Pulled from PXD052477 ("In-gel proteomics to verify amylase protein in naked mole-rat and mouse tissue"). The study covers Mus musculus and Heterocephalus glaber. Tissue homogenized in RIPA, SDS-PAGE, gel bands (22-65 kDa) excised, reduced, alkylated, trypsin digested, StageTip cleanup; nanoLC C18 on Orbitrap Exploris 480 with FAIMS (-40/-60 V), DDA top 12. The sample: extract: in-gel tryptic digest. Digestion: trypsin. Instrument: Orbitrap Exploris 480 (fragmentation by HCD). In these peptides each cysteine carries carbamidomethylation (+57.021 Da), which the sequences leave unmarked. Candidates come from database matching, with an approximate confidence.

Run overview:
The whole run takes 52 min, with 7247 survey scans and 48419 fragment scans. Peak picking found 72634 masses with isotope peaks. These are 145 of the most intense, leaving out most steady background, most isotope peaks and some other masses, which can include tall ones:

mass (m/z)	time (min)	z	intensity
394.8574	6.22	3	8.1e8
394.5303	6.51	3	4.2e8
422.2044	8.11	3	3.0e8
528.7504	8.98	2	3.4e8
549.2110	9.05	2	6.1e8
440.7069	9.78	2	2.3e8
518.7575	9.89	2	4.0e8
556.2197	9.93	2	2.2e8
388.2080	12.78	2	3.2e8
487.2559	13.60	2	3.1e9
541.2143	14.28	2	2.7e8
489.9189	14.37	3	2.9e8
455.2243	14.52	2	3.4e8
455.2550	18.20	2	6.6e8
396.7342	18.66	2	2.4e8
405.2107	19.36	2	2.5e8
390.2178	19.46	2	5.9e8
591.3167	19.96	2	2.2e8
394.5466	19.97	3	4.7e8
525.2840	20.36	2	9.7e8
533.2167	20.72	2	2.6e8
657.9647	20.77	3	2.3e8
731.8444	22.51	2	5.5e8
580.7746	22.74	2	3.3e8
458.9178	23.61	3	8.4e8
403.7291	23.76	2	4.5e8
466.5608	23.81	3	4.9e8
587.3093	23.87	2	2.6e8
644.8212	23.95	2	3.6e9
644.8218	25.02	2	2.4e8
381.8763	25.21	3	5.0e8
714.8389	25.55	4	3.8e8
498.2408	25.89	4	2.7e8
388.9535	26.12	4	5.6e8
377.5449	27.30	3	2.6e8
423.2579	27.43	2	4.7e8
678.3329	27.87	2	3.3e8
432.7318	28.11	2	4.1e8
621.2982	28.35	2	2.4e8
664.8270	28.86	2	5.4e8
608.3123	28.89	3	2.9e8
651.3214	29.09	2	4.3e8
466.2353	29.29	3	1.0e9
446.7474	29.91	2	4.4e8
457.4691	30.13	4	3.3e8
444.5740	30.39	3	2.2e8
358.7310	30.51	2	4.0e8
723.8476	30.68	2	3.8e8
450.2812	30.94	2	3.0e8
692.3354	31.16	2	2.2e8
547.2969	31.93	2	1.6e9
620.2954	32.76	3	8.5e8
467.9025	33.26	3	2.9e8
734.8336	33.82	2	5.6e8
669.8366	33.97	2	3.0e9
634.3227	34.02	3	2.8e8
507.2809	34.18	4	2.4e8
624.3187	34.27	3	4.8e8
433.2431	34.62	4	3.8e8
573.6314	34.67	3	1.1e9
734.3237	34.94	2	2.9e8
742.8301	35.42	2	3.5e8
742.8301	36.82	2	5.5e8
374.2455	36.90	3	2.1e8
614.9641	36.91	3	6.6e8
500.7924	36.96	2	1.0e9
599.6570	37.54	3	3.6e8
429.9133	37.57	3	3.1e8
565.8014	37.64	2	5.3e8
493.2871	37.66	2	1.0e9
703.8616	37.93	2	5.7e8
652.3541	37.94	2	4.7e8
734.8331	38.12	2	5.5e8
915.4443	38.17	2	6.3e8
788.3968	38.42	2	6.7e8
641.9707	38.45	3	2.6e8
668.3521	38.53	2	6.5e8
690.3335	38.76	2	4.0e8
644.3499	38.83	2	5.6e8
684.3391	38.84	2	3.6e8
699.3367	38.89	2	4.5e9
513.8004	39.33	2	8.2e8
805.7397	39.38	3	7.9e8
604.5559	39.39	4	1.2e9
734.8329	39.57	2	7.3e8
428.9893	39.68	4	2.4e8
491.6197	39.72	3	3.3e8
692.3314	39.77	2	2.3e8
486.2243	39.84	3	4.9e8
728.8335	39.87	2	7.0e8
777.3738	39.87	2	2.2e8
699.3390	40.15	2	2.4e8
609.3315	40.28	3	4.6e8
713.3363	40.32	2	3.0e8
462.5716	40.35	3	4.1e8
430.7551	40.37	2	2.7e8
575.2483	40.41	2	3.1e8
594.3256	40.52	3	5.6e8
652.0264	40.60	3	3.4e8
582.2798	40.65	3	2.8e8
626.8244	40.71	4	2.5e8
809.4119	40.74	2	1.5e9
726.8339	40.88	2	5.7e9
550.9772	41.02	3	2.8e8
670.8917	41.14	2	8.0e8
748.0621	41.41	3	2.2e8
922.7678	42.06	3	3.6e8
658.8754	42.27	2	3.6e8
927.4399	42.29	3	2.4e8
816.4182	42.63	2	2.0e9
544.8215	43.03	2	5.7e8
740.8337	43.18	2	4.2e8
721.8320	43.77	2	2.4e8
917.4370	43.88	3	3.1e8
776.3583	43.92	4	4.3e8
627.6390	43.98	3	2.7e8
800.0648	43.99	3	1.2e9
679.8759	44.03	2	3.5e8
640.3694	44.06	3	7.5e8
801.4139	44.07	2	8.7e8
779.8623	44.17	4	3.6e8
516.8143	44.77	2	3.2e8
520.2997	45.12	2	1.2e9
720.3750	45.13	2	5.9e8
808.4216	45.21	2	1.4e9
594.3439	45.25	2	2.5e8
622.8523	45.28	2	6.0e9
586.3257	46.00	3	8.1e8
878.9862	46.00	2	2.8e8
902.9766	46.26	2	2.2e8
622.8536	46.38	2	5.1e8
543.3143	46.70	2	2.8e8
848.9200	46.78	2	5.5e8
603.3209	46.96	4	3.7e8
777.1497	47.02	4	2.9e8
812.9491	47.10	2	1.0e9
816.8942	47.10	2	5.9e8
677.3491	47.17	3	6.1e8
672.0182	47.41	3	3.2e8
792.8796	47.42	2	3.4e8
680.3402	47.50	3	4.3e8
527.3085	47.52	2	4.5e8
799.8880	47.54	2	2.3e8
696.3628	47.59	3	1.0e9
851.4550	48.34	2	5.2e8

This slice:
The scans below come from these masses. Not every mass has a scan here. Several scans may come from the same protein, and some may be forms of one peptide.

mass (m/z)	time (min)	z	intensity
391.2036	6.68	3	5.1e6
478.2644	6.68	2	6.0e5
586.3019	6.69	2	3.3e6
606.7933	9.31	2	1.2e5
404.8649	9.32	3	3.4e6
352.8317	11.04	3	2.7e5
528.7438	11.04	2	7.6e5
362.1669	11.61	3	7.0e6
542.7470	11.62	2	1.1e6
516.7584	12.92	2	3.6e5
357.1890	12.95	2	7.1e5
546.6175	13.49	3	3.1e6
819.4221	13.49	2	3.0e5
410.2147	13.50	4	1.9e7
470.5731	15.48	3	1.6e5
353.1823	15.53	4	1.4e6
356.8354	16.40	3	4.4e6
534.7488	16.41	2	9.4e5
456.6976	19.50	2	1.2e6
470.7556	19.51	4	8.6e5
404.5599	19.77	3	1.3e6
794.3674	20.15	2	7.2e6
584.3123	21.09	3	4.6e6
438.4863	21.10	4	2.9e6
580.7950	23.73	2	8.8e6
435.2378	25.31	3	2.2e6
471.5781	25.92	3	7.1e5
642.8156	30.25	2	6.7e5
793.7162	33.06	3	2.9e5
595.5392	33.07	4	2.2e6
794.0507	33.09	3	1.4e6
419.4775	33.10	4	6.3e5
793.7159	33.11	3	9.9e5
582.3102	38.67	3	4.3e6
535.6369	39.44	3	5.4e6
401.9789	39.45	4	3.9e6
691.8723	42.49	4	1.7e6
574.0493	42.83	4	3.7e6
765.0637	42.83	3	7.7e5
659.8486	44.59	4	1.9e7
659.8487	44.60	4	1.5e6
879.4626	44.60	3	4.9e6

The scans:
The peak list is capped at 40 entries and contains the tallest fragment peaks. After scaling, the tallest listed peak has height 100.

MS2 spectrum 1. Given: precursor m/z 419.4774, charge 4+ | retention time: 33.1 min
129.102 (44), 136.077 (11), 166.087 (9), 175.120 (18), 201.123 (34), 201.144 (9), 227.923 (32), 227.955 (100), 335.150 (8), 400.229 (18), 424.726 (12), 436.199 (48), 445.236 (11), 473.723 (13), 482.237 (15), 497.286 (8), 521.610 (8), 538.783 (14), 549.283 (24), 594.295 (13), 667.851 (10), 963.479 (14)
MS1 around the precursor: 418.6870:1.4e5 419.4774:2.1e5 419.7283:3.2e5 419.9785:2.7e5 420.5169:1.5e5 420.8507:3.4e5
Peptide candidates:
* LDIKEIN[Deamidated]GNKITCR - 98%
Protein: Atlastin-1 (Atl1, Q8BH66, Mus musculus)
Peak labels: y1 +R 175.120 | y2 +C 335.150 | y3 +T 436.199 | y4 +I 549.283 | y7++ +GNK 424.726 | y8 +N[Deamidated] 963.479 | y8++ 482.237 | y9++ +I 538.783 | y11+++ +KE 445.236 | y8-NH3++ 473.723 | y10-H2O++ 594.295 | a2 201.123

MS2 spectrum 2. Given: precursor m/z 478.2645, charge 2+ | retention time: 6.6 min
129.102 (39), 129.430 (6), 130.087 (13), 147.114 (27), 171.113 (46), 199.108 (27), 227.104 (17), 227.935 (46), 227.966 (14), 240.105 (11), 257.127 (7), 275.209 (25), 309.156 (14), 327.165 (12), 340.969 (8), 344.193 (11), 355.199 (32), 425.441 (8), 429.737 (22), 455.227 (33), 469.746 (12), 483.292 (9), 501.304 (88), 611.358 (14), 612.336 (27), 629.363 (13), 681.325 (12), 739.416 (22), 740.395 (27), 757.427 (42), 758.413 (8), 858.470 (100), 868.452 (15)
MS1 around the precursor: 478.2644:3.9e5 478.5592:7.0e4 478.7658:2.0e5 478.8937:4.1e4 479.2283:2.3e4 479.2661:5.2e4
Peptide candidates:
* PTQQPEKK - 99%
Protein: Atlastin-1 (Atl1, Q8BH66, Mus musculus)
Peak labels: y1 +K 147.114 | y2 +K 275.209 | y4 +PE 501.304 | y5 +Q 629.363 | y6 +Q 757.427 | y7 +T 858.470 | y7++ 429.737 | b2 +PT 199.108 | b3 +Q 327.165 | b4 +Q 455.227 | b6 +PE 681.325 | y1-H2O 129.102 | y1-NH3 130.087 | y4-H2O 483.292 | y5-H2O 611.358 | y5-NH3 612.336 | y6-H2O 739.416 | y6-NH3 740.395 | b3-H2O 309.156 | a2 171.113 | int. PE 227.104 | int. QQ 257.127 | int. PEK 355.199

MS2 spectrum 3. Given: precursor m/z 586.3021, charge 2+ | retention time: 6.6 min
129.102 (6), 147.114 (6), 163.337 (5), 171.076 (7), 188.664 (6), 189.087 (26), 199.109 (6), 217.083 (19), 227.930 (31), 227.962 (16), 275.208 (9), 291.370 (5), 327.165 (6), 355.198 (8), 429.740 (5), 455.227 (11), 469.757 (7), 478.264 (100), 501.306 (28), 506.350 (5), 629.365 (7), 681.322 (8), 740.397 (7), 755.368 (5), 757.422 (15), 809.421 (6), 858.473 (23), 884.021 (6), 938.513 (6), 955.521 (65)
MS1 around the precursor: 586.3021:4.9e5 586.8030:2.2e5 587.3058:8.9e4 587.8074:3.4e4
Relative to scan 2, this peptide measures about 216.08 Da heavier. The two peak together, so the shorter may have broken off the longer in the ion source. The peaks in common include scan 2's y1, y2, y4, y5, y6, y7 and y7++.
Peptide candidates:
* SEPTQQPEKK - 99%
Protein: Atlastin-1 (Atl1, Q8BH66, Mus musculus)
Peak labels: y1 +K 147.114 | y2 +K 275.208 | y4 +PE 501.306 | y5 +Q 629.365 | y6 +Q 757.422 | y7 +T 858.473 | y7++ 429.740 | y8 +P 955.521 | y8++ 478.264 | b2 +SE 217.083 | y1-H2O 129.102 | y6-NH3 740.397 | y8-NH3++ 469.757 | a2 189.087 | int. PT 199.109 | int. PEK 355.198 | int. PTQQ 455.227 | int. PTQQPE 681.322

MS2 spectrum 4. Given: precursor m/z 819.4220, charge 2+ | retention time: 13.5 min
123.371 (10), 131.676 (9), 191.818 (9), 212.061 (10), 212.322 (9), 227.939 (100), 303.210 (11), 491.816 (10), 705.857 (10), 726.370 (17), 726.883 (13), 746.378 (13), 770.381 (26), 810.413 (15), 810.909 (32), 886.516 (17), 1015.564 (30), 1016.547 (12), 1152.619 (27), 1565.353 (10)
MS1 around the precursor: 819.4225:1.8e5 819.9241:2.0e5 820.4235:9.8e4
Peptide candidates:
* VSGNQHEELQNVRK - 90%
Protein: Atlastin-1 (Atl1, Q8BH66, Mus musculus)
Peak labels: y2 +RK 303.210 | y7 886.516 | y8 +E 1015.564 | y9 +H 1152.619 | y12++ +GNQ 726.370 | b13++ 746.378 | prec-H2O++ 810.413 | prec-NH3++ 810.909

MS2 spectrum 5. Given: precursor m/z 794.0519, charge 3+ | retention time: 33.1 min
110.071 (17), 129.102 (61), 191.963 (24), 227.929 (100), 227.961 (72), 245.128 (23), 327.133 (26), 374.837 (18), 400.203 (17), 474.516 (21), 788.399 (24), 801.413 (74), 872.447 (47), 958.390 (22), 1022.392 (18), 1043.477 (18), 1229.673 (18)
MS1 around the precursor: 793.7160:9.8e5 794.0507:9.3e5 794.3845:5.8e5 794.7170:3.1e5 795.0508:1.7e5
Peptide candidates:
* KM[Oxidation]EEVCGGDKPFLAPNDLQSK selected as M+1 - 60%
* something unlisted - 40%
Protein: Atlastin-1 (Atl1, Q8BH66, Mus musculus), if the peptide is right
Peak labels: y7 801.413 | y8 +A 872.447 | y11 +PFL 1229.673 | b9 1022.392 | y1-H2O 129.102 | b9-CH4SO 958.390 | int. PND 327.133

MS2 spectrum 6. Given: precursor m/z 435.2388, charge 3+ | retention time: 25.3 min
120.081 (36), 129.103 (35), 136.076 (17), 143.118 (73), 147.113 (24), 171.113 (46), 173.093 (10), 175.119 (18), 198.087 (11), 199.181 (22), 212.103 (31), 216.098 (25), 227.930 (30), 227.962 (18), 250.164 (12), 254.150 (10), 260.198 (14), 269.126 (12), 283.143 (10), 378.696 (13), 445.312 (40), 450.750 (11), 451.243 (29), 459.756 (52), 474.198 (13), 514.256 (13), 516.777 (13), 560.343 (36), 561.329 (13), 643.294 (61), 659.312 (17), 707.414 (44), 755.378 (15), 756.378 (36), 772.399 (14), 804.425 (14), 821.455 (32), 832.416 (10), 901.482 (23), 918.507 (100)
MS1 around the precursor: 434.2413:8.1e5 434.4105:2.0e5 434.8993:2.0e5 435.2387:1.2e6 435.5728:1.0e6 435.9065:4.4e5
Peptide candidates:
* VATNPNFDGKLK - 99%
Protein: Atlastin-1 (Atl1, Q8BH66, Mus musculus)
Peak labels: y1 +K 147.113 | y2 +L 260.198 | y4 +GK 445.312 | y5 +D 560.343 | y6 +F 707.414 | y7 +N 821.455 | y8 +P 918.507 | y8++ 459.756 | y9++ +N 516.777 | b2 +VA 171.113 | y1-H2O 129.103 | y7-NH3 804.425 | y8-NH3 901.482 | y8-H2O++ 450.750 | y8-NH3++ 451.243 | b3-H2O 254.150 | a2 143.118 | int. AT 173.093 | int. TN-H2O 198.087 | int. NP 212.103 | int. TN 216.098 | int. PNFD 474.198 | immonium F 120.081

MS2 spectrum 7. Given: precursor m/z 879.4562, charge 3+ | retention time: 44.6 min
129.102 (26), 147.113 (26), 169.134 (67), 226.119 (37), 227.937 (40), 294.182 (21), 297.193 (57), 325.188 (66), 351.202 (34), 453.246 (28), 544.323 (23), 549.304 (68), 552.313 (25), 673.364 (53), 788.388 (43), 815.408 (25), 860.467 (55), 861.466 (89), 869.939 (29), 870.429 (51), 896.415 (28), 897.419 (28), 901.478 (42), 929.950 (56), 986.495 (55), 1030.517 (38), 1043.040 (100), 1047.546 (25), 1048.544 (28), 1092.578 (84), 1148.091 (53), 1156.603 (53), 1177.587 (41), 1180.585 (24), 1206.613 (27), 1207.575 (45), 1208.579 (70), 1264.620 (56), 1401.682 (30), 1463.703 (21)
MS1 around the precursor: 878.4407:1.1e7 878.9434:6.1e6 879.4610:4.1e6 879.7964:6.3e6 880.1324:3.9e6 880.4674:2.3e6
Peptide candidates:
* AGPVQVLIVKDDHSFELDEAALNR - 90%
Protein: Atlastin-1 (Atl1, Q8BH66, Mus musculus)
Peak labels: y5 544.323 | y6 +E 673.364 | y7 +D 788.388 | y8 +L 901.478 | y9 +E 1030.517 | y10 +F 1177.587 | y11 +S 1264.620 | y12 +H 1401.682 | y16++ 929.950 | y17++ +I 986.495 | y18++ +L 1043.040 | y19++ +V 1092.578 | y20++ +Q 1156.603 | b3 +AGP 226.119 | b4 +V 325.188 | b5 +Q 453.246 | b6 +V 552.313 | y20-NH3++ 1148.091 | a4 297.193

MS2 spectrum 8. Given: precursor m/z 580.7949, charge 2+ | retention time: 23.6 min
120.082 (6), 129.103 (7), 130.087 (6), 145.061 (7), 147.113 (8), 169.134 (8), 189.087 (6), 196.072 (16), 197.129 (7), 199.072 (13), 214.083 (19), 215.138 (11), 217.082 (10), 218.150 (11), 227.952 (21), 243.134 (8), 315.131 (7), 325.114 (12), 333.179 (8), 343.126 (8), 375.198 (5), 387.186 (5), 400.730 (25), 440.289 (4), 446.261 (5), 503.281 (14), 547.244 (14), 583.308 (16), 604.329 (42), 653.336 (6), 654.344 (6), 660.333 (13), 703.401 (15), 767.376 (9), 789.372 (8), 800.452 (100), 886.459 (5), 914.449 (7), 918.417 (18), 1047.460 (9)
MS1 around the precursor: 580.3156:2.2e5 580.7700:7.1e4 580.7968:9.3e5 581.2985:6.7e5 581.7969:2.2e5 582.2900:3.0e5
Peptide candidates: no confident match
Seems to contain ions of: IEEELGDEAR, 2+, precursor 580.78. Ions: b2 243.134 | y3 375.198 | y5 547.244 | y6 660.333 | y7 789.372 | y8 918.417 | y9 1047.460

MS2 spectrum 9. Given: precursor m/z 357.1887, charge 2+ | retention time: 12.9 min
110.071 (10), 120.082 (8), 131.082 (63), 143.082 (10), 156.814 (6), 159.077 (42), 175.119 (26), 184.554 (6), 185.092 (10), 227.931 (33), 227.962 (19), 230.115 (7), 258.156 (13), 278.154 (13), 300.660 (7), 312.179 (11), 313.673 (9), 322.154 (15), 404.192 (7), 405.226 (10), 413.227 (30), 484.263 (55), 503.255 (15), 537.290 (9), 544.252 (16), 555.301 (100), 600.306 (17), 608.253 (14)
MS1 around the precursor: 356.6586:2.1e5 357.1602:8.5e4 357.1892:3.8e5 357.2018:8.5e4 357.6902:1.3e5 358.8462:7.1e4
Peptide candidates:
* SAAATHR - 99%
Protein: Atlastin-1 (Atl1, Q8BH66, Mus musculus)
Peak labels: y1 +R 175.119 | y2 +H 312.179 | y3 +T 413.227 | y4 +A 484.263 | y5 +A 555.301 | y5++ 278.154 | y6++ +A 313.673 | b2 +SA 159.077 | b3 +A 230.115 | y5-H2O 537.290 | a2 131.082 | int. AA 143.082 | immonium H 110.071

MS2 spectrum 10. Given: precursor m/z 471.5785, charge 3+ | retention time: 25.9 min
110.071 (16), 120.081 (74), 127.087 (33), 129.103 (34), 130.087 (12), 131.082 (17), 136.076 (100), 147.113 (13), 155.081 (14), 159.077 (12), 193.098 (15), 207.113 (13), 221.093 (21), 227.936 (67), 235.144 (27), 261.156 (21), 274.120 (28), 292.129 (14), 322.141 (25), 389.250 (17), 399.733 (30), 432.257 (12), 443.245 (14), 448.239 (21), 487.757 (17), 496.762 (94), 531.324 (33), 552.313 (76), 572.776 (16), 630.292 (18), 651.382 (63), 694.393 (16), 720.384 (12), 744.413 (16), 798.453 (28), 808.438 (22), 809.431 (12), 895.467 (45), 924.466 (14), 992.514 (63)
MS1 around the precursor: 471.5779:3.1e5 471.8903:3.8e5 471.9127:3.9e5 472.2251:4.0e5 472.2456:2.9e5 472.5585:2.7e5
Peptide candidates:
* TGYVPSNYVERK - 99%
Protein: Cytoplasmic protein NCK2 (Nck2, O55033, Mus musculus)
Peak labels: y1 +K 147.113 | y3 +ER 432.257 | y4 +V 531.324 | y5 +Y 694.393 | y6 +N 808.438 | y7 +S 895.467 | y7++ 448.239 | y8 +P 992.514 | y8++ 496.762 | b2 +TG 159.077 | b3 +Y 322.141 | y1-H2O 129.103 | y1-NH3 130.087 | y8-H2O++ 487.757 | a2 131.082 | int. GY-CO 193.098 | int. GY 221.093 | immonium Y 136.076

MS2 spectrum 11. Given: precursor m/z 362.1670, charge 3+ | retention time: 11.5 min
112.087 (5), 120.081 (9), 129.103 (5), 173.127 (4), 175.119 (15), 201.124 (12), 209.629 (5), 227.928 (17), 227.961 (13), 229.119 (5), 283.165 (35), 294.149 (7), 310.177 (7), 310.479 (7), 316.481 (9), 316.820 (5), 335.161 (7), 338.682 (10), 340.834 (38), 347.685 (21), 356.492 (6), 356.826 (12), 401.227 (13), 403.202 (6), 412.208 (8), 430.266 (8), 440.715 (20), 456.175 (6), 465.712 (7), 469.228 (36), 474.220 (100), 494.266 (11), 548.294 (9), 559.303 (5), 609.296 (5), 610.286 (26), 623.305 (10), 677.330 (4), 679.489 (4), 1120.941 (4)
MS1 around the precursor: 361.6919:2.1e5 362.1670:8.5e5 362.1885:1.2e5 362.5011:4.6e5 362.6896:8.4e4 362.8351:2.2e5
Peptide candidates:
* M[Oxidation]GGEEFSRR - 99%
Protein: Atlastin-1 (Atl1, Q8BH66, Mus musculus)
Peak labels: y1 +R 175.119 | y3++ +SR 209.629 | y4++ +F 283.165 | y5++ +E 347.685 | y6++ +E 412.208 | y7++ +G 440.715 | y7+++ 294.149 | y8++ +G 469.228 | y3-NH3 401.227 | y4-NH3 548.294 | y5-NH3 677.330 | y5-H2O++ 338.682 | y6-H2O++ 403.202 | b5-CH4SO 456.175 | prec-CH4SO+++ 340.834 | prec-NH3+++ 356.492 | immonium R-NH3 112.087 | immonium F 120.081

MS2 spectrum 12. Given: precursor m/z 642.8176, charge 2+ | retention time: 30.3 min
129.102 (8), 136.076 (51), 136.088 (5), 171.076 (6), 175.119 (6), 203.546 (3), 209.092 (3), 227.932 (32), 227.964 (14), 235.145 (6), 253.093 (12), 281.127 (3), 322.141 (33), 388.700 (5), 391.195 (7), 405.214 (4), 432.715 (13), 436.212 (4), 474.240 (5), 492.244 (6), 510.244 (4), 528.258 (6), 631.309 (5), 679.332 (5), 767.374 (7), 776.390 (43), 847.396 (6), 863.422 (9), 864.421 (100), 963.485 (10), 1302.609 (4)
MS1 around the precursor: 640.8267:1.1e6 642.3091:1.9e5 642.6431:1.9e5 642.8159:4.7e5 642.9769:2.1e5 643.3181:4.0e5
Compared with scan 10, this peptide measures about 128.09 Da lighter. The peaks in common include that scan's b3. Shifted by that mass, divided by the ion's charge: scan 10's y7 to 767.374 (y6 here), y8 to 864.421 (y7 here), y8++ to 432.715 (y7++ here).
Peptide candidates:
* TGYVPSNYVER - 90%
Protein: Cytoplasmic protein NCK2 (Nck2, O55033, Mus musculus)
Peak labels: y1 +R 175.119 | y6 767.374 | y7 +P 864.421 | y7++ 432.715 | y8 +V 963.485 | b3 +TGY 322.141 | y7-NH3 847.396 | immonium Y 136.076

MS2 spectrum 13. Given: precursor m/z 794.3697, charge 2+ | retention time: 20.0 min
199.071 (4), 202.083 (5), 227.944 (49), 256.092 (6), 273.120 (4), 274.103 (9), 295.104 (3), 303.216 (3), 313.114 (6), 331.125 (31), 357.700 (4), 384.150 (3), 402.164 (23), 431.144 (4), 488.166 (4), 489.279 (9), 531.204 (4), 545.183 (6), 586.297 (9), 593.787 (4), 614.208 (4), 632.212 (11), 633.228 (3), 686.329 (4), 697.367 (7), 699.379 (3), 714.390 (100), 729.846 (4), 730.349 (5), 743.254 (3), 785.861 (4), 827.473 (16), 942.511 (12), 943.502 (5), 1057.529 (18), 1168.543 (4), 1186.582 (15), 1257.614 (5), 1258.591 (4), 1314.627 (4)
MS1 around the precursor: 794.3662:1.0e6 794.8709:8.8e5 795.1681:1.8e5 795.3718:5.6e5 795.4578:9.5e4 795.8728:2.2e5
Peptide candidates: not identified

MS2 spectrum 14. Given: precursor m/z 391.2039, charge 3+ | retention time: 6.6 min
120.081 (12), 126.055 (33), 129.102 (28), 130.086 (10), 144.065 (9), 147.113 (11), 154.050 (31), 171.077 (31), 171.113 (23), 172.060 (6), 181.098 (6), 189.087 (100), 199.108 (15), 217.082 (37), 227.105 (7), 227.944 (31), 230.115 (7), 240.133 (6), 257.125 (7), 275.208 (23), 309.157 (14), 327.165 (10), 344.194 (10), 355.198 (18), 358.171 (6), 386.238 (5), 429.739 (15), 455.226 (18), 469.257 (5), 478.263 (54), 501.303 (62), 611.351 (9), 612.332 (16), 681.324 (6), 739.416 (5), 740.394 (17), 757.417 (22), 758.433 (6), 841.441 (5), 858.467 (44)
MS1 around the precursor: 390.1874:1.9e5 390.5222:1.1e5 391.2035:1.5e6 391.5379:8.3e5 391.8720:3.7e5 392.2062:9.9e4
Same neutral mass as scan 3, at another charge and at about the same time. Recurring here: that scan's b2, y1, y2, y4, y6, y7, y7++ and y8++.
Peptide candidates:
* SEPTQQPEKK - 99%
Protein: Atlastin-1 (Atl1, Q8BH66, Mus musculus)
Peak labels: y1 +K 147.113 | y2 +K 275.208 | y4 +PE 501.303 | y6 +QQ 757.417 | y7 +T 858.467 | y7++ 429.739 | y8++ +P 478.263 | b2 +SE 217.082 | y1-H2O 129.102 | y1-NH3 130.086 | y3-H2O 386.238 | y5-H2O 611.351 | y5-NH3 612.332 | y6-H2O 739.416 | y6-NH3 740.394 | y7-NH3 841.441 | y8-H2O++ 469.257 | a2 189.087 | int. PT-CO 171.113 | int. PT-H2O 181.098 | int. PT 199.108 | int. EP 227.105 | int. TQ 230.115 | int. QQ 257.125 | int. PTQ-H2O 309.157 | int. PTQ 327.165 | int. PEK 355.198 | int. TQQ 358.171 | int. PTQQ 455.226 | int. PTQQPE 681.324

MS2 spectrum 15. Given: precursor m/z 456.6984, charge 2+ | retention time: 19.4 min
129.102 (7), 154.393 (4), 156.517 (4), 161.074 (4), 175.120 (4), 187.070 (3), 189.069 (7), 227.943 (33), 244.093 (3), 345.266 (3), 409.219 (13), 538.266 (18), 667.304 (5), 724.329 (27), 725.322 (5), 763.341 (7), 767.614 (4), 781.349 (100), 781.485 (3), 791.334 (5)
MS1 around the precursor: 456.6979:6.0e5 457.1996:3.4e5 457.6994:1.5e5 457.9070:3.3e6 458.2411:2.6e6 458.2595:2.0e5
Peptide candidates:
* MGGEEFSR - 99%
Protein: Atlastin-1 (Atl1, Q8BH66, Mus musculus)
Peak labels: y1 +R 175.120 | y3 +FS 409.219 | y4 +E 538.266 | y5 +E 667.304 | y6 +G 724.329 | y7 +G 781.349 | b2 +MG 189.069 | y7-H2O 763.341 | a2 161.074 | int. GE 187.070 | int. GGE 244.093

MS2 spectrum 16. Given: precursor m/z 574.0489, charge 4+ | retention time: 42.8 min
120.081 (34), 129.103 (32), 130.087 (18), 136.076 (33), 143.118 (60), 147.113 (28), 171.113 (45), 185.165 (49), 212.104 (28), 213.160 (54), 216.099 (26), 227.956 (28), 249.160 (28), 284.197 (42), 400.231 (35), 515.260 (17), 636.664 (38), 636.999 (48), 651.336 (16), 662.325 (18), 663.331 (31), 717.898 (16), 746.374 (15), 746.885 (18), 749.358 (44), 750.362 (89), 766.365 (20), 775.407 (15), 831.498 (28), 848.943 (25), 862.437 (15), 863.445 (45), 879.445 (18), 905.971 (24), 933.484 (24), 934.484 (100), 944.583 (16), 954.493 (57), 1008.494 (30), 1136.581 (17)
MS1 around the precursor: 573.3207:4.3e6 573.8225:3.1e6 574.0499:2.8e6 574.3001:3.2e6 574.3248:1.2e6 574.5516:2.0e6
Against scan 6, the neutral mass is about 989.47 Da heavier. Shared peaks include scan 6's b2 and y1. Moved by the same mass, divided by the ion's charge: that scan's y8++ to 954.493 (y16++ here).
Peptide candidates:
* VATNPNFDGKLKEIDDEFIK - 99%
Protein: Atlastin-1 (Atl1, Q8BH66, Mus musculus)
Peak labels: y1 +K 147.113 | y5 651.336 | y6 +D 766.365 | y7 +I 879.445 | y8 +E 1008.494 | y9 +K 1136.581 | y12++ +GKL 717.898 | y13++ +D 775.407 | y14++ +F 848.943 | y15++ +N 905.971 | y16++ +P 954.493 | y16+++ 636.664 | b2 +VA 171.113 | y1-H2O 129.103 | y1-NH3 130.087 | a2 143.118 | immonium F 120.081 | y16+++ isotope 636.999

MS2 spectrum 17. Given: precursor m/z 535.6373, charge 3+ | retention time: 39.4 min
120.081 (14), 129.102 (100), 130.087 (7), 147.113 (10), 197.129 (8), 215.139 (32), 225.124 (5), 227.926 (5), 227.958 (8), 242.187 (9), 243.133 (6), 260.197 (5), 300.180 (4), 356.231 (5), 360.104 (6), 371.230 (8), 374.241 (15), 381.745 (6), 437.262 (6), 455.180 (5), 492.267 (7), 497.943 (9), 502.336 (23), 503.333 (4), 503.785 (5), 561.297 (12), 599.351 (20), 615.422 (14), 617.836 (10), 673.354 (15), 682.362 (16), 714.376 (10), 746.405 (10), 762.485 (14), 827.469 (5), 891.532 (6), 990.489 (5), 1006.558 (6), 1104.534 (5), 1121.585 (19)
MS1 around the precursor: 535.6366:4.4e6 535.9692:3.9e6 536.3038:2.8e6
Peptide candidates:
* LKEIDDEFIKNLK - 99%
Protein: Atlastin-1 (Atl1, Q8BH66, Mus musculus)
Peak labels: y1 +K 147.113 | y2 +L 260.197 | y3 +N 374.241 | y4 +K 502.336 | y5 +I 615.422 | y6 +F 762.485 | y6++ 381.745 | y7 +E 891.532 | y8 +D 1006.558 | y8++ 503.785 | y9 +D 1121.585 | y9++ 561.297 | y10++ +I 617.836 | y11++ +E 682.362 | y12++ +K 746.405 | y12+++ 497.943 | b2 +LK 242.187 | b3 +E 371.230 | b6 +IDD 714.376 | b8 +EF 990.489 | b11++ +IKN 673.354 | y1-H2O 129.102 | y1-NH3 130.087 | y3-H2O 356.231 | y7-H2O++ 437.262 | int. EI-CO 215.139 | int. EI-H2O 225.124 | int. EI 243.133 | int. DDE 360.104 | immonium F 120.081

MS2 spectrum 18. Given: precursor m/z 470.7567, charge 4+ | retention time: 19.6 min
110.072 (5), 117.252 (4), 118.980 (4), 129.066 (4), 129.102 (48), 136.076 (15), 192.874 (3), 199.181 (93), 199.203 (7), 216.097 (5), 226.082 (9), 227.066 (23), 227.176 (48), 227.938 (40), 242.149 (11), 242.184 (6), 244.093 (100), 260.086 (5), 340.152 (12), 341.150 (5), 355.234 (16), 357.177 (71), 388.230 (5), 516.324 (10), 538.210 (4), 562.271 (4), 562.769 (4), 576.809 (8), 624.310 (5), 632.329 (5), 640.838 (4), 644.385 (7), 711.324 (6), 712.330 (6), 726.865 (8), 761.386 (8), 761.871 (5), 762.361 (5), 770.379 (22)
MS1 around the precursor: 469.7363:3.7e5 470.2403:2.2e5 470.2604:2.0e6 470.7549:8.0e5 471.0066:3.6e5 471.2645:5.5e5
Peptide candidates:
* LKVSGN[Deamidated]QHEELQNVRK - 75%
* LKVSGNQ[Deamidated]HEELQNVRK - 10%
* something unlisted - 15%
Protein: Atlastin-1 (Atl1, Q8BH66, Mus musculus)
Peak labels (top candidate): y4 516.324 | y5 +Q 644.385 | y9++ 576.809 | y10++ +Q 640.838 | y12++ +GN[Deamidated] 726.865 | y13++ +S 770.379 | b2 +LK 242.184 | b10++ 562.271 | y1-H2O 129.102 | y10-NH3++ 632.329 | y13-NH3++ 761.871 | immonium H 110.072 | b10++ isotope 562.769

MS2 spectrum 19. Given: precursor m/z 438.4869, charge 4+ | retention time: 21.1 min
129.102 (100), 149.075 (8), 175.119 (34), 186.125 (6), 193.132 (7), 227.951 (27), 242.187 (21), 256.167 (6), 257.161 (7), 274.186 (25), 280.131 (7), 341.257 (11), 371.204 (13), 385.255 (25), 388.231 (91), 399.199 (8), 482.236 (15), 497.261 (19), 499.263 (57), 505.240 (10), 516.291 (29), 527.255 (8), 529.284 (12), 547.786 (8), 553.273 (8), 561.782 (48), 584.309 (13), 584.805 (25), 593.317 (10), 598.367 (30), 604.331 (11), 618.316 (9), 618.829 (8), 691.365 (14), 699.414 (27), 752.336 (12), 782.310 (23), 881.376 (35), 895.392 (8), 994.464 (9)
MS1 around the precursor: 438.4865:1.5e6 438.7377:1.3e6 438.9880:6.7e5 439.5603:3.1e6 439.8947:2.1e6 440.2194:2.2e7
Peptide candidates:
* LKVSGNQHEELQNVR - 98%
Protein: Atlastin-1 (Atl1, Q8BH66, Mus musculus)
Peak labels: y1 +R 175.119 | y2 +V 274.186 | y3 +N 388.231 | y4 +Q 516.291 | b2 +LK 242.187 | b3 +V 341.257 | b9++ 497.261 | b10++ +E 561.782 | y2-NH3 257.161 | y3-NH3 371.204 | y4-NH3 499.263 | b10-NH3++ 553.273 | prec+++ 584.309

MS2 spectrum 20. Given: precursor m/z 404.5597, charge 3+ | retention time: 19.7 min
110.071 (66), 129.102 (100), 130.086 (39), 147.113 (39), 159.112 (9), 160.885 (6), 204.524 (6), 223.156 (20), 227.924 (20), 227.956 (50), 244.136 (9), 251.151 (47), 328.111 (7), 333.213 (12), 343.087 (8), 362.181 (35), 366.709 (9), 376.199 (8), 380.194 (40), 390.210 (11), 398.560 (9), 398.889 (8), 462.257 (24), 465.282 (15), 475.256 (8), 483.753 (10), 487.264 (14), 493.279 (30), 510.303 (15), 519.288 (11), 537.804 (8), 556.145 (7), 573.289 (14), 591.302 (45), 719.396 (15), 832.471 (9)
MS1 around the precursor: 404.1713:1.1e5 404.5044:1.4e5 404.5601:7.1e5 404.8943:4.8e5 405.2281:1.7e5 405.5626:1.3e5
Peptide candidates:
* HLQ[Deamidated]LKEESVK - 99%
Protein: Atlastin-1 (Atl1, Q8BH66, Mus musculus)
Peak labels: y1 +K 147.113 | y3 +SV 333.213 | y4 +E 462.257 | y5 +E 591.302 | y6 +K 719.396 | y7 +L 832.471 | y9++ +LQ[Deamidated] 537.804 | b2 +HL 251.151 | b3 +Q[Deamidated] 380.194 | b4 +L 493.279 | b8++ 483.753 | y1-H2O 129.102 | y1-NH3 130.086 | y5-H2O 573.289 | b3-H2O 362.181 | b6-H2O++ 366.709 | a2 223.156 | a4 465.282 | prec-H2O+++ 398.560 | prec-NH3+++ 398.889 | immonium H 110.071

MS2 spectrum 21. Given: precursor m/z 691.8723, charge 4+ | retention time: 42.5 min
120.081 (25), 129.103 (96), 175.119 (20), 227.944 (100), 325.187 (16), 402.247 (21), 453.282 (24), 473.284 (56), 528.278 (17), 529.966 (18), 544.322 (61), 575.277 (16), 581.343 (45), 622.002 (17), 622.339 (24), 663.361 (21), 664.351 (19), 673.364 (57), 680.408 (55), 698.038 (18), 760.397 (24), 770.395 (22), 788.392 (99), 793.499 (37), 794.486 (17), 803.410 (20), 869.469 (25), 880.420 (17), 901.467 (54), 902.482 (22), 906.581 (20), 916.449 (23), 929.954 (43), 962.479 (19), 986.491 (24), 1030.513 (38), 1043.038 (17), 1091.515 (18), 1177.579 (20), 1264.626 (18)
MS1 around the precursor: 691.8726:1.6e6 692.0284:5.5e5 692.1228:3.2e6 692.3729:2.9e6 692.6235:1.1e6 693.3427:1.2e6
Compared with scan 7, this peptide measures about 128.11 Da heavier. The peaks in common include scan 7's y7, y8, y9, y10, y11, y16++, y17++ and y18++.
Peptide candidates:
* KAGPVQVLIVKDDHSFELDEAALNR - 99%
Protein: Atlastin-1 (Atl1, Q8BH66, Mus musculus)
Peak labels: y1 +R 175.119 | y3 +LN 402.247 | y4 +A 473.284 | y5 +A 544.322 | y6 +E 673.364 | y7 +D 788.392 | y8 +L 901.467 | y9 +E 1030.513 | y10 +F 1177.579 | y11 +S 1264.626 | y15++ 880.420 | y16++ +V 929.954 | y17++ +I 986.491 | y18++ +L 1043.038 | b5 453.282 | b6 +Q 581.343 | b7 +V 680.408 | b8 +L 793.499 | b9 +I 906.581 | b15+++ 529.966 | b17+++ +FE 622.002 | b19+++ +LD 698.038 | b3-H2O++ 120.081 | int. PVQ 325.187 | b17+++ isotope 622.339

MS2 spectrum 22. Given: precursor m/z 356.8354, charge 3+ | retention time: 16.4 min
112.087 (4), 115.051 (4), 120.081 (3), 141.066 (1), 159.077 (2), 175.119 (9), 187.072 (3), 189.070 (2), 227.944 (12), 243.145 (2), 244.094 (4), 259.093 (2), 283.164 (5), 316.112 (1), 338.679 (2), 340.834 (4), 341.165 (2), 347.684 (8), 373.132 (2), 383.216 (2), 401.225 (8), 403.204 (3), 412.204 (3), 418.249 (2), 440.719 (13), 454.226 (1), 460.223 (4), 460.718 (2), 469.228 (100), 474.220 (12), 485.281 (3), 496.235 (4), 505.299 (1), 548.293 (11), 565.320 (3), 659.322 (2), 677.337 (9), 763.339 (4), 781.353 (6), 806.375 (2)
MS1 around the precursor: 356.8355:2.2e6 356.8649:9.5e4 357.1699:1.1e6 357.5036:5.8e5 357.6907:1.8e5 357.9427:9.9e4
Against scan 11, the neutral mass is about 15.99 Da lighter. Recurring here: that scan's y1, y4++, y5++, y6++, y7++ and y8++.
Peptide candidates:
* MGGEEFSRR - 99%
Protein: Atlastin-1 (Atl1, Q8BH66, Mus musculus)
Peak labels: y1 +R 175.119 | y3 +SR 418.249 | y4 +F 565.320 | y4++ 283.164 | y5++ +E 347.684 | y6++ +E 412.204 | y7++ +G 440.719 | y8++ +G 469.228 | b2 +MG 189.070 | y3-NH3 401.225 | y4-NH3 548.293 | y5-NH3 677.337 | y5-H2O++ 338.679 | y6-NH3 806.375 | y6-H2O++ 403.204 | y8-H2O++ 460.223 | y8-NH3++ 460.718 | int. GG 115.051 | int. GE-CO 159.077 | int. GE 187.072 | int. GGE 244.094 | int. EE 259.093 | int. GEE 316.112 | int. GGEE 373.132 | immonium R-NH3 112.087 | immonium F 120.081

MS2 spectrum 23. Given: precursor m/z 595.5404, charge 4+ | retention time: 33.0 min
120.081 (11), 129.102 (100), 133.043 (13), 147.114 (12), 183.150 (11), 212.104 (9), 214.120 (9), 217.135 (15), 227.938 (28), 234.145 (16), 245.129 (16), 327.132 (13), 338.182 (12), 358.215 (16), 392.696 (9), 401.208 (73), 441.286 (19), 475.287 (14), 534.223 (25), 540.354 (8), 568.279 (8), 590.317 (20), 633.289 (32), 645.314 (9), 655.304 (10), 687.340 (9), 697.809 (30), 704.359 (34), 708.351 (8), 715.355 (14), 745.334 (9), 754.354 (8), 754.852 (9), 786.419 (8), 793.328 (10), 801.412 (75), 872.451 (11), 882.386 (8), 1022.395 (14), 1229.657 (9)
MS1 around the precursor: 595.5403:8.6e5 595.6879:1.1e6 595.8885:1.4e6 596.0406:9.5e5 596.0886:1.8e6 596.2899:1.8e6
Peptide candidates:
* KM[Oxidation]EEVCGGDKPFLAPNDLQSK - 99%
Protein: Atlastin-1 (Atl1, Q8BH66, Mus musculus)
Peak labels: y1 +K 147.114 | y2 +S 234.145 | y4 +LQ 475.287 | y5 +D 590.317 | y6 +N 704.359 | y7 +P 801.412 | y7++ 401.208 | y8 +A 872.451 | y11 +PFL 1229.657 | b4 534.223 | b5 +V 633.289 | b6 +C 793.328 | b9 +GGD 1022.395 | b12++ +KPF 697.809 | b13++ +L 754.354 | y1-H2O 129.102 | y6-NH3 687.340 | y7-NH3++ 392.696 | int. PN 212.104 | int. PF-CO 217.135 | int. PF 245.129 | int. PND 327.132 | int. PFL 358.215 | int. PNDLQS 655.304 | immonium F 120.081 | immonium C(cam) 133.043 | b13++ isotope 754.852

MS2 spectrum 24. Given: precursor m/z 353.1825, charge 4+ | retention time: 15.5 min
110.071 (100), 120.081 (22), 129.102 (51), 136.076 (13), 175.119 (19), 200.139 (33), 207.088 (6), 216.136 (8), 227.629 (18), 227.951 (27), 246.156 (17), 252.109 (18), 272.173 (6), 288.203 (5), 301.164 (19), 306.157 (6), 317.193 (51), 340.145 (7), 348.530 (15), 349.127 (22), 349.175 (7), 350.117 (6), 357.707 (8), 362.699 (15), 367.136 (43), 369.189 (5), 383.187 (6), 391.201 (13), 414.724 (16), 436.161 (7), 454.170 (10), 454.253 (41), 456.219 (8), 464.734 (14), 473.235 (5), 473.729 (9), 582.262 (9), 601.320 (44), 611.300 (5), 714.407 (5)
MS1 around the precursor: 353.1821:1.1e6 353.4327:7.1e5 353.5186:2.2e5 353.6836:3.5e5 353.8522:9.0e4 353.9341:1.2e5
Peptide candidates:
* HNDSKNIFHAAR - 99%
Protein: Atlastin-1 (Atl1, Q8BH66, Mus musculus)
Peak labels: y1 +R 175.119 | y2 +A 246.156 | y3 +A 317.193 | y4 +H 454.253 | y4++ 227.629 | y5 +F 601.320 | y5++ 301.164 | y6 +I 714.407 | y6++ 357.707 | y7++ +N 414.724 | y9+++ +SK 348.530 | b2 +HN 252.109 | b3 +D 367.136 | b4 +S 454.170 | b5 +K 582.262 | b3-H2O 349.127 | b4-H2O 436.161 | b6-NH3++ 340.145 | int. SK 216.136 | immonium H 110.071 | immonium F 120.081

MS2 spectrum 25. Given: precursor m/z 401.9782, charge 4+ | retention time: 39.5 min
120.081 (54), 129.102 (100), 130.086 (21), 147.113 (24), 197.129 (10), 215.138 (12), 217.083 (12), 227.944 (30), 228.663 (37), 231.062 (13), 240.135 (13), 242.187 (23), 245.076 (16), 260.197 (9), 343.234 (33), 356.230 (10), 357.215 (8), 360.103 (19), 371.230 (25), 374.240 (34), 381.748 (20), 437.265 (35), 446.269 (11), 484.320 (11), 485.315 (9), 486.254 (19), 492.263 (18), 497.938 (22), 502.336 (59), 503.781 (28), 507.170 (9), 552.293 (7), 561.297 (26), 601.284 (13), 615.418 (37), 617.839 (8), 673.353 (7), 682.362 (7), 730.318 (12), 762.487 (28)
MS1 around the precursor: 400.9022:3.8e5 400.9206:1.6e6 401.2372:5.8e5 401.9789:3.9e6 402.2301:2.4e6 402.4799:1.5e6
The same neutral mass as scan 17, in a different charge state and at about the same time. Shared peaks include scan 17's y5, y6, y6++, y8++, y9++, y10++, y11++ and y12+++.
Peptide candidates:
* LKEIDDEFIKNLK - 99%
Protein: Atlastin-1 (Atl1, Q8BH66, Mus musculus)
Peak labels: y1 +K 147.113 | y2 +L 260.197 | y3 +N 374.240 | y4 +K 502.336 | y5 +I 615.418 | y6 +F 762.487 | y6++ 381.748 | y7++ +E 446.269 | y8++ +D 503.781 | y9++ +D 561.297 | y10++ +I 617.839 | y11++ +E 682.362 | y12+++ +K 497.938 | b2 +LK 242.187 | b3 +E 371.230 | b11++ 673.353 | y1-H2O 129.102 | y1-NH3 130.086 | y3-H2O 356.230 | y3-NH3 357.215 | y7-H2O++ 437.265 | a3 343.234 | int. DE-CO 217.083 | int. DD 231.062 | int. DE 245.076 | int. DDE 360.103 | int. KEID 486.254 | int. DDEF 507.170 | immonium F 120.081

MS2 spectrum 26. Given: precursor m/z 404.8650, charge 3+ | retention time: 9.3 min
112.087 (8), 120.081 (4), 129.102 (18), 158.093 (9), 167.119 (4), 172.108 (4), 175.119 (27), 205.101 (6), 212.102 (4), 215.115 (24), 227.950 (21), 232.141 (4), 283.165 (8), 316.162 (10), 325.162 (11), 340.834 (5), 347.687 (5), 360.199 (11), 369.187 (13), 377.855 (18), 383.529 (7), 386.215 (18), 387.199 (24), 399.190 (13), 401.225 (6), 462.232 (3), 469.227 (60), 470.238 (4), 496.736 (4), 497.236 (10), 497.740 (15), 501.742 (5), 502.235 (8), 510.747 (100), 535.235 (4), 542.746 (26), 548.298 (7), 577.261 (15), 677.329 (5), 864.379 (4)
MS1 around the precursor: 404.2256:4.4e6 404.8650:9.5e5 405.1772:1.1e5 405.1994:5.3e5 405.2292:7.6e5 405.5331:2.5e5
Against scan 11, this peptide measures about 128.09 Da heavier. Recurring here: that scan's y1, y4++, y5++ and y8++.
Peptide candidates:
* KM[Oxidation]GGEEFSRR - 99%
Protein: Atlastin-1 (Atl1, Q8BH66, Mus musculus)
Peak labels: y1 +R 175.119 | y4++ +FSR 283.165 | y5++ +E 347.687 | y8++ +GGE 469.227 | y9++ +M[Oxidation] 542.746 | y1-NH3 158.093 | y3-NH3 401.225 | y4-NH3 548.298 | y9-CH4SO++ 510.747 | prec-NH3+++ 399.190 | immonium R-NH3 112.087 | immonium F 120.081

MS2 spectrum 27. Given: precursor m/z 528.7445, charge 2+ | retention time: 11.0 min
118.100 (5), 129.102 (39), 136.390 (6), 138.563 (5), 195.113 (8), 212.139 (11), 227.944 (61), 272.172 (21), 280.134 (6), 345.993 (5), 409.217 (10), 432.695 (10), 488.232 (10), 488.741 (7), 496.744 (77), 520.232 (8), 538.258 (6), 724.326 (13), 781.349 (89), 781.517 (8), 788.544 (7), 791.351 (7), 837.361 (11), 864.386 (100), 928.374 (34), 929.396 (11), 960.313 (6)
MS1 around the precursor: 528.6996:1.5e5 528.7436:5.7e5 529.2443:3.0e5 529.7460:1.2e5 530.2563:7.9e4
Relative to scan 15, the neutral mass is about 144.09 Da heavier. The peaks in common include scan 15's y3, y4, y6 and y7.
Peptide candidates:
* KM[Oxidation]GGEEFSR - 99%
Protein: Atlastin-1 (Atl1, Q8BH66, Mus musculus)
Peak labels: y3 +FSR 409.217 | y4 +E 538.258 | y6 +GE 724.326 | y7 +G 781.349 | y8 +M[Oxidation] 928.374 | b2-CH4SO 212.139 | prec-NH3++ 520.232

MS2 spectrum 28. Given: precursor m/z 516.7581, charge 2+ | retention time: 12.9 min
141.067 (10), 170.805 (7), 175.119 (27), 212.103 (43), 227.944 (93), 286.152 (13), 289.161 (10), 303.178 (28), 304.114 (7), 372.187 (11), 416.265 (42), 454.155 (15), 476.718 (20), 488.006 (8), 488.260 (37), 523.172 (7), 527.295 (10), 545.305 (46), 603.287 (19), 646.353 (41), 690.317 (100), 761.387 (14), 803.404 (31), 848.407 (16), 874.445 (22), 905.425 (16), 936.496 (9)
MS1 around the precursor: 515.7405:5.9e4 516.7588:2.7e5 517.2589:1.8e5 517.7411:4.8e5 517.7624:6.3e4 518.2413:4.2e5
Peptide candidates:
* GTALSN[Deamidated]GQGAR - 99%
Protein: Cytoplasmic protein NCK2 (Nck2, O55033, Mus musculus)
Peak labels: y1 +R 175.119 | y3 +GA 303.178 | y5 +GQ 488.260 | y6 +N[Deamidated] 603.287 | y7 +S 690.317 | y8 +L 803.404 | y9 +A 874.445 | y3-NH3 286.152 | b2-H2O 141.067 | b3-H2O 212.103

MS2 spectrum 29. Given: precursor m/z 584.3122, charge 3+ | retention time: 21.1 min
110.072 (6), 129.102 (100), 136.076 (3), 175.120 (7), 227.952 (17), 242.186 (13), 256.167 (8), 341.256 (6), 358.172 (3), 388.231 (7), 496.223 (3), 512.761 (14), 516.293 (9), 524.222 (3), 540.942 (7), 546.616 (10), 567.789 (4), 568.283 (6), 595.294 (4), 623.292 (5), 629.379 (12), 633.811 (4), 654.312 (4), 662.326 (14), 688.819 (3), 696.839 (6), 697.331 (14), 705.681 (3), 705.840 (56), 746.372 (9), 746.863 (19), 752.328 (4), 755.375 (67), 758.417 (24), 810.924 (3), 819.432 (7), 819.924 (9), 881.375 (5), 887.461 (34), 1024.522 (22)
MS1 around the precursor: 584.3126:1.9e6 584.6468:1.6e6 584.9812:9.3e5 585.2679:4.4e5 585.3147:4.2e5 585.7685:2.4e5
The same neutral mass as scan 19, in a different charge state and at about the same time. The peaks in common include scan 19's b2, b3, y1, y3 and y4.
Peptide candidates:
* LKVSGNQHEELQNVR - 99%
Protein: Atlastin-1 (Atl1, Q8BH66, Mus musculus)
Peak labels: y1 +R 175.120 | y3 +NV 388.231 | y4 +Q 516.293 | y5 +L 629.379 | y6 +E 758.417 | y7 +E 887.461 | y8 +H 1024.522 | y8++ 512.761 | y10++ +NQ 633.811 | y11++ +G 662.326 | y12++ +S 705.840 | y13++ +V 755.375 | y14++ +K 819.432 | y14+++ 546.616 | b2 +LK 242.186 | b3 +V 341.256 | y9-H2O++ 567.789 | y9-NH3++ 568.283 | y12-H2O++ 696.839 | y12-NH3++ 697.331 | y13-H2O++ 746.372 | y13-NH3++ 746.863 | int. VSGN 358.172 | immonium H 110.072

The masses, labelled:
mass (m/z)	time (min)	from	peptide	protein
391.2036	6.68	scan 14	SEPTQQPEKK	Atl1
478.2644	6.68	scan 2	PTQQPEKK	Atl1
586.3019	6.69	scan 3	SEPTQQPEKK	Atl1
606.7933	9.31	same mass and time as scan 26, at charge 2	KM[Oxidation]GGEEFSRR	Atl1
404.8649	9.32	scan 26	KM[Oxidation]GGEEFSRR	Atl1
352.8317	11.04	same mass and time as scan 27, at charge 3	KM[Oxidation]GGEEFSR	Atl1
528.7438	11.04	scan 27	KM[Oxidation]GGEEFSR	Atl1
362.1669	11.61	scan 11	M[Oxidation]GGEEFSRR	Atl1
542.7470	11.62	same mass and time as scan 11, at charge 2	M[Oxidation]GGEEFSRR	Atl1
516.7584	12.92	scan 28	GTALSN[Deamidated]GQGAR	Nck2
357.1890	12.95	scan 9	SAAATHR	Atl1
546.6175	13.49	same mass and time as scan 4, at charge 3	VSGNQHEELQNVRK	Atl1
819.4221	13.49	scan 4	VSGNQHEELQNVRK	Atl1
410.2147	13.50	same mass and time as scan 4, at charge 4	VSGNQHEELQNVRK	Atl1
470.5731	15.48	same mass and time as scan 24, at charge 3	HNDSKNIFHAAR	Atl1
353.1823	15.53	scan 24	HNDSKNIFHAAR	Atl1
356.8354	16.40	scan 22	MGGEEFSRR	Atl1
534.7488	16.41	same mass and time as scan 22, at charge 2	MGGEEFSRR	Atl1
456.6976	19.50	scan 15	MGGEEFSR	Atl1
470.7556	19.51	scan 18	LKVSGN[Deamidated]QHEELQNVRK (site uncertain)	Atl1
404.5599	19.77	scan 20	HLQ[Deamidated]LKEESVK	Atl1
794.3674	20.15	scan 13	not assigned	-
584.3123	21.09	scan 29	LKVSGNQHEELQNVR	Atl1
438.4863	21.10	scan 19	LKVSGNQHEELQNVR	Atl1
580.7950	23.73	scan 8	not assigned	-
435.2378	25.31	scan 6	VATNPNFDGKLK	Atl1
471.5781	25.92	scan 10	TGYVPSNYVERK	Nck2
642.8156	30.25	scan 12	TGYVPSNYVER	Nck2
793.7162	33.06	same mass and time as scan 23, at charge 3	KM[Oxidation]EEVCGGDKPFLAPNDLQSK	Atl1
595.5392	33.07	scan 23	KM[Oxidation]EEVCGGDKPFLAPNDLQSK	Atl1
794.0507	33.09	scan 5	KM[Oxidation]EEVCGGDKPFLAPNDLQSK selected as M+1 (uncertain)	Atl1, if the peptide is right
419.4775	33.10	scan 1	LDIKEIN[Deamidated]GNKITCR	Atl1
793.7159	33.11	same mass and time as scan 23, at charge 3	KM[Oxidation]EEVCGGDKPFLAPNDLQSK	Atl1
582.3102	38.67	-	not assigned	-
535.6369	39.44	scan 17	LKEIDDEFIKNLK	Atl1
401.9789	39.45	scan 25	LKEIDDEFIKNLK	Atl1
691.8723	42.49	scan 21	KAGPVQVLIVKDDHSFELDEAALNR	Atl1
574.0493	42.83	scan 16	VATNPNFDGKLKEIDDEFIK	Atl1
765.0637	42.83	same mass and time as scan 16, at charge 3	VATNPNFDGKLKEIDDEFIK	Atl1
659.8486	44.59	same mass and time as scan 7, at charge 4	AGPVQVLIVKDDHSFELDEAALNR	Atl1
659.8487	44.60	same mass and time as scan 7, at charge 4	AGPVQVLIVKDDHSFELDEAALNR	Atl1
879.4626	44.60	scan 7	AGPVQVLIVKDDHSFELDEAALNR	Atl1

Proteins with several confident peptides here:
- Scans 1, 2, 3, 4, 6, 7, 9, 11, 14, 15, 16, 17, 18, 19, 20, 21, 22, 23, 24, 25, 26, 27 and 29: 19 peptides of Atlastin-1 (Atl1, Q8BH66, Mus musculus). These scans cover residues 31-55, 240-255, 276-298, 310-323, 370-400, 407-416, 435-446, 529-535 and 547-556 of its 558 residues. Scan 5 may belong here too.
- Scans 10, 12 and 28: 3 peptides of Cytoplasmic protein NCK2 (Nck2, O55033, Mus musculus). These scans cover residues 48-59 and 185-195 of its 380 residues.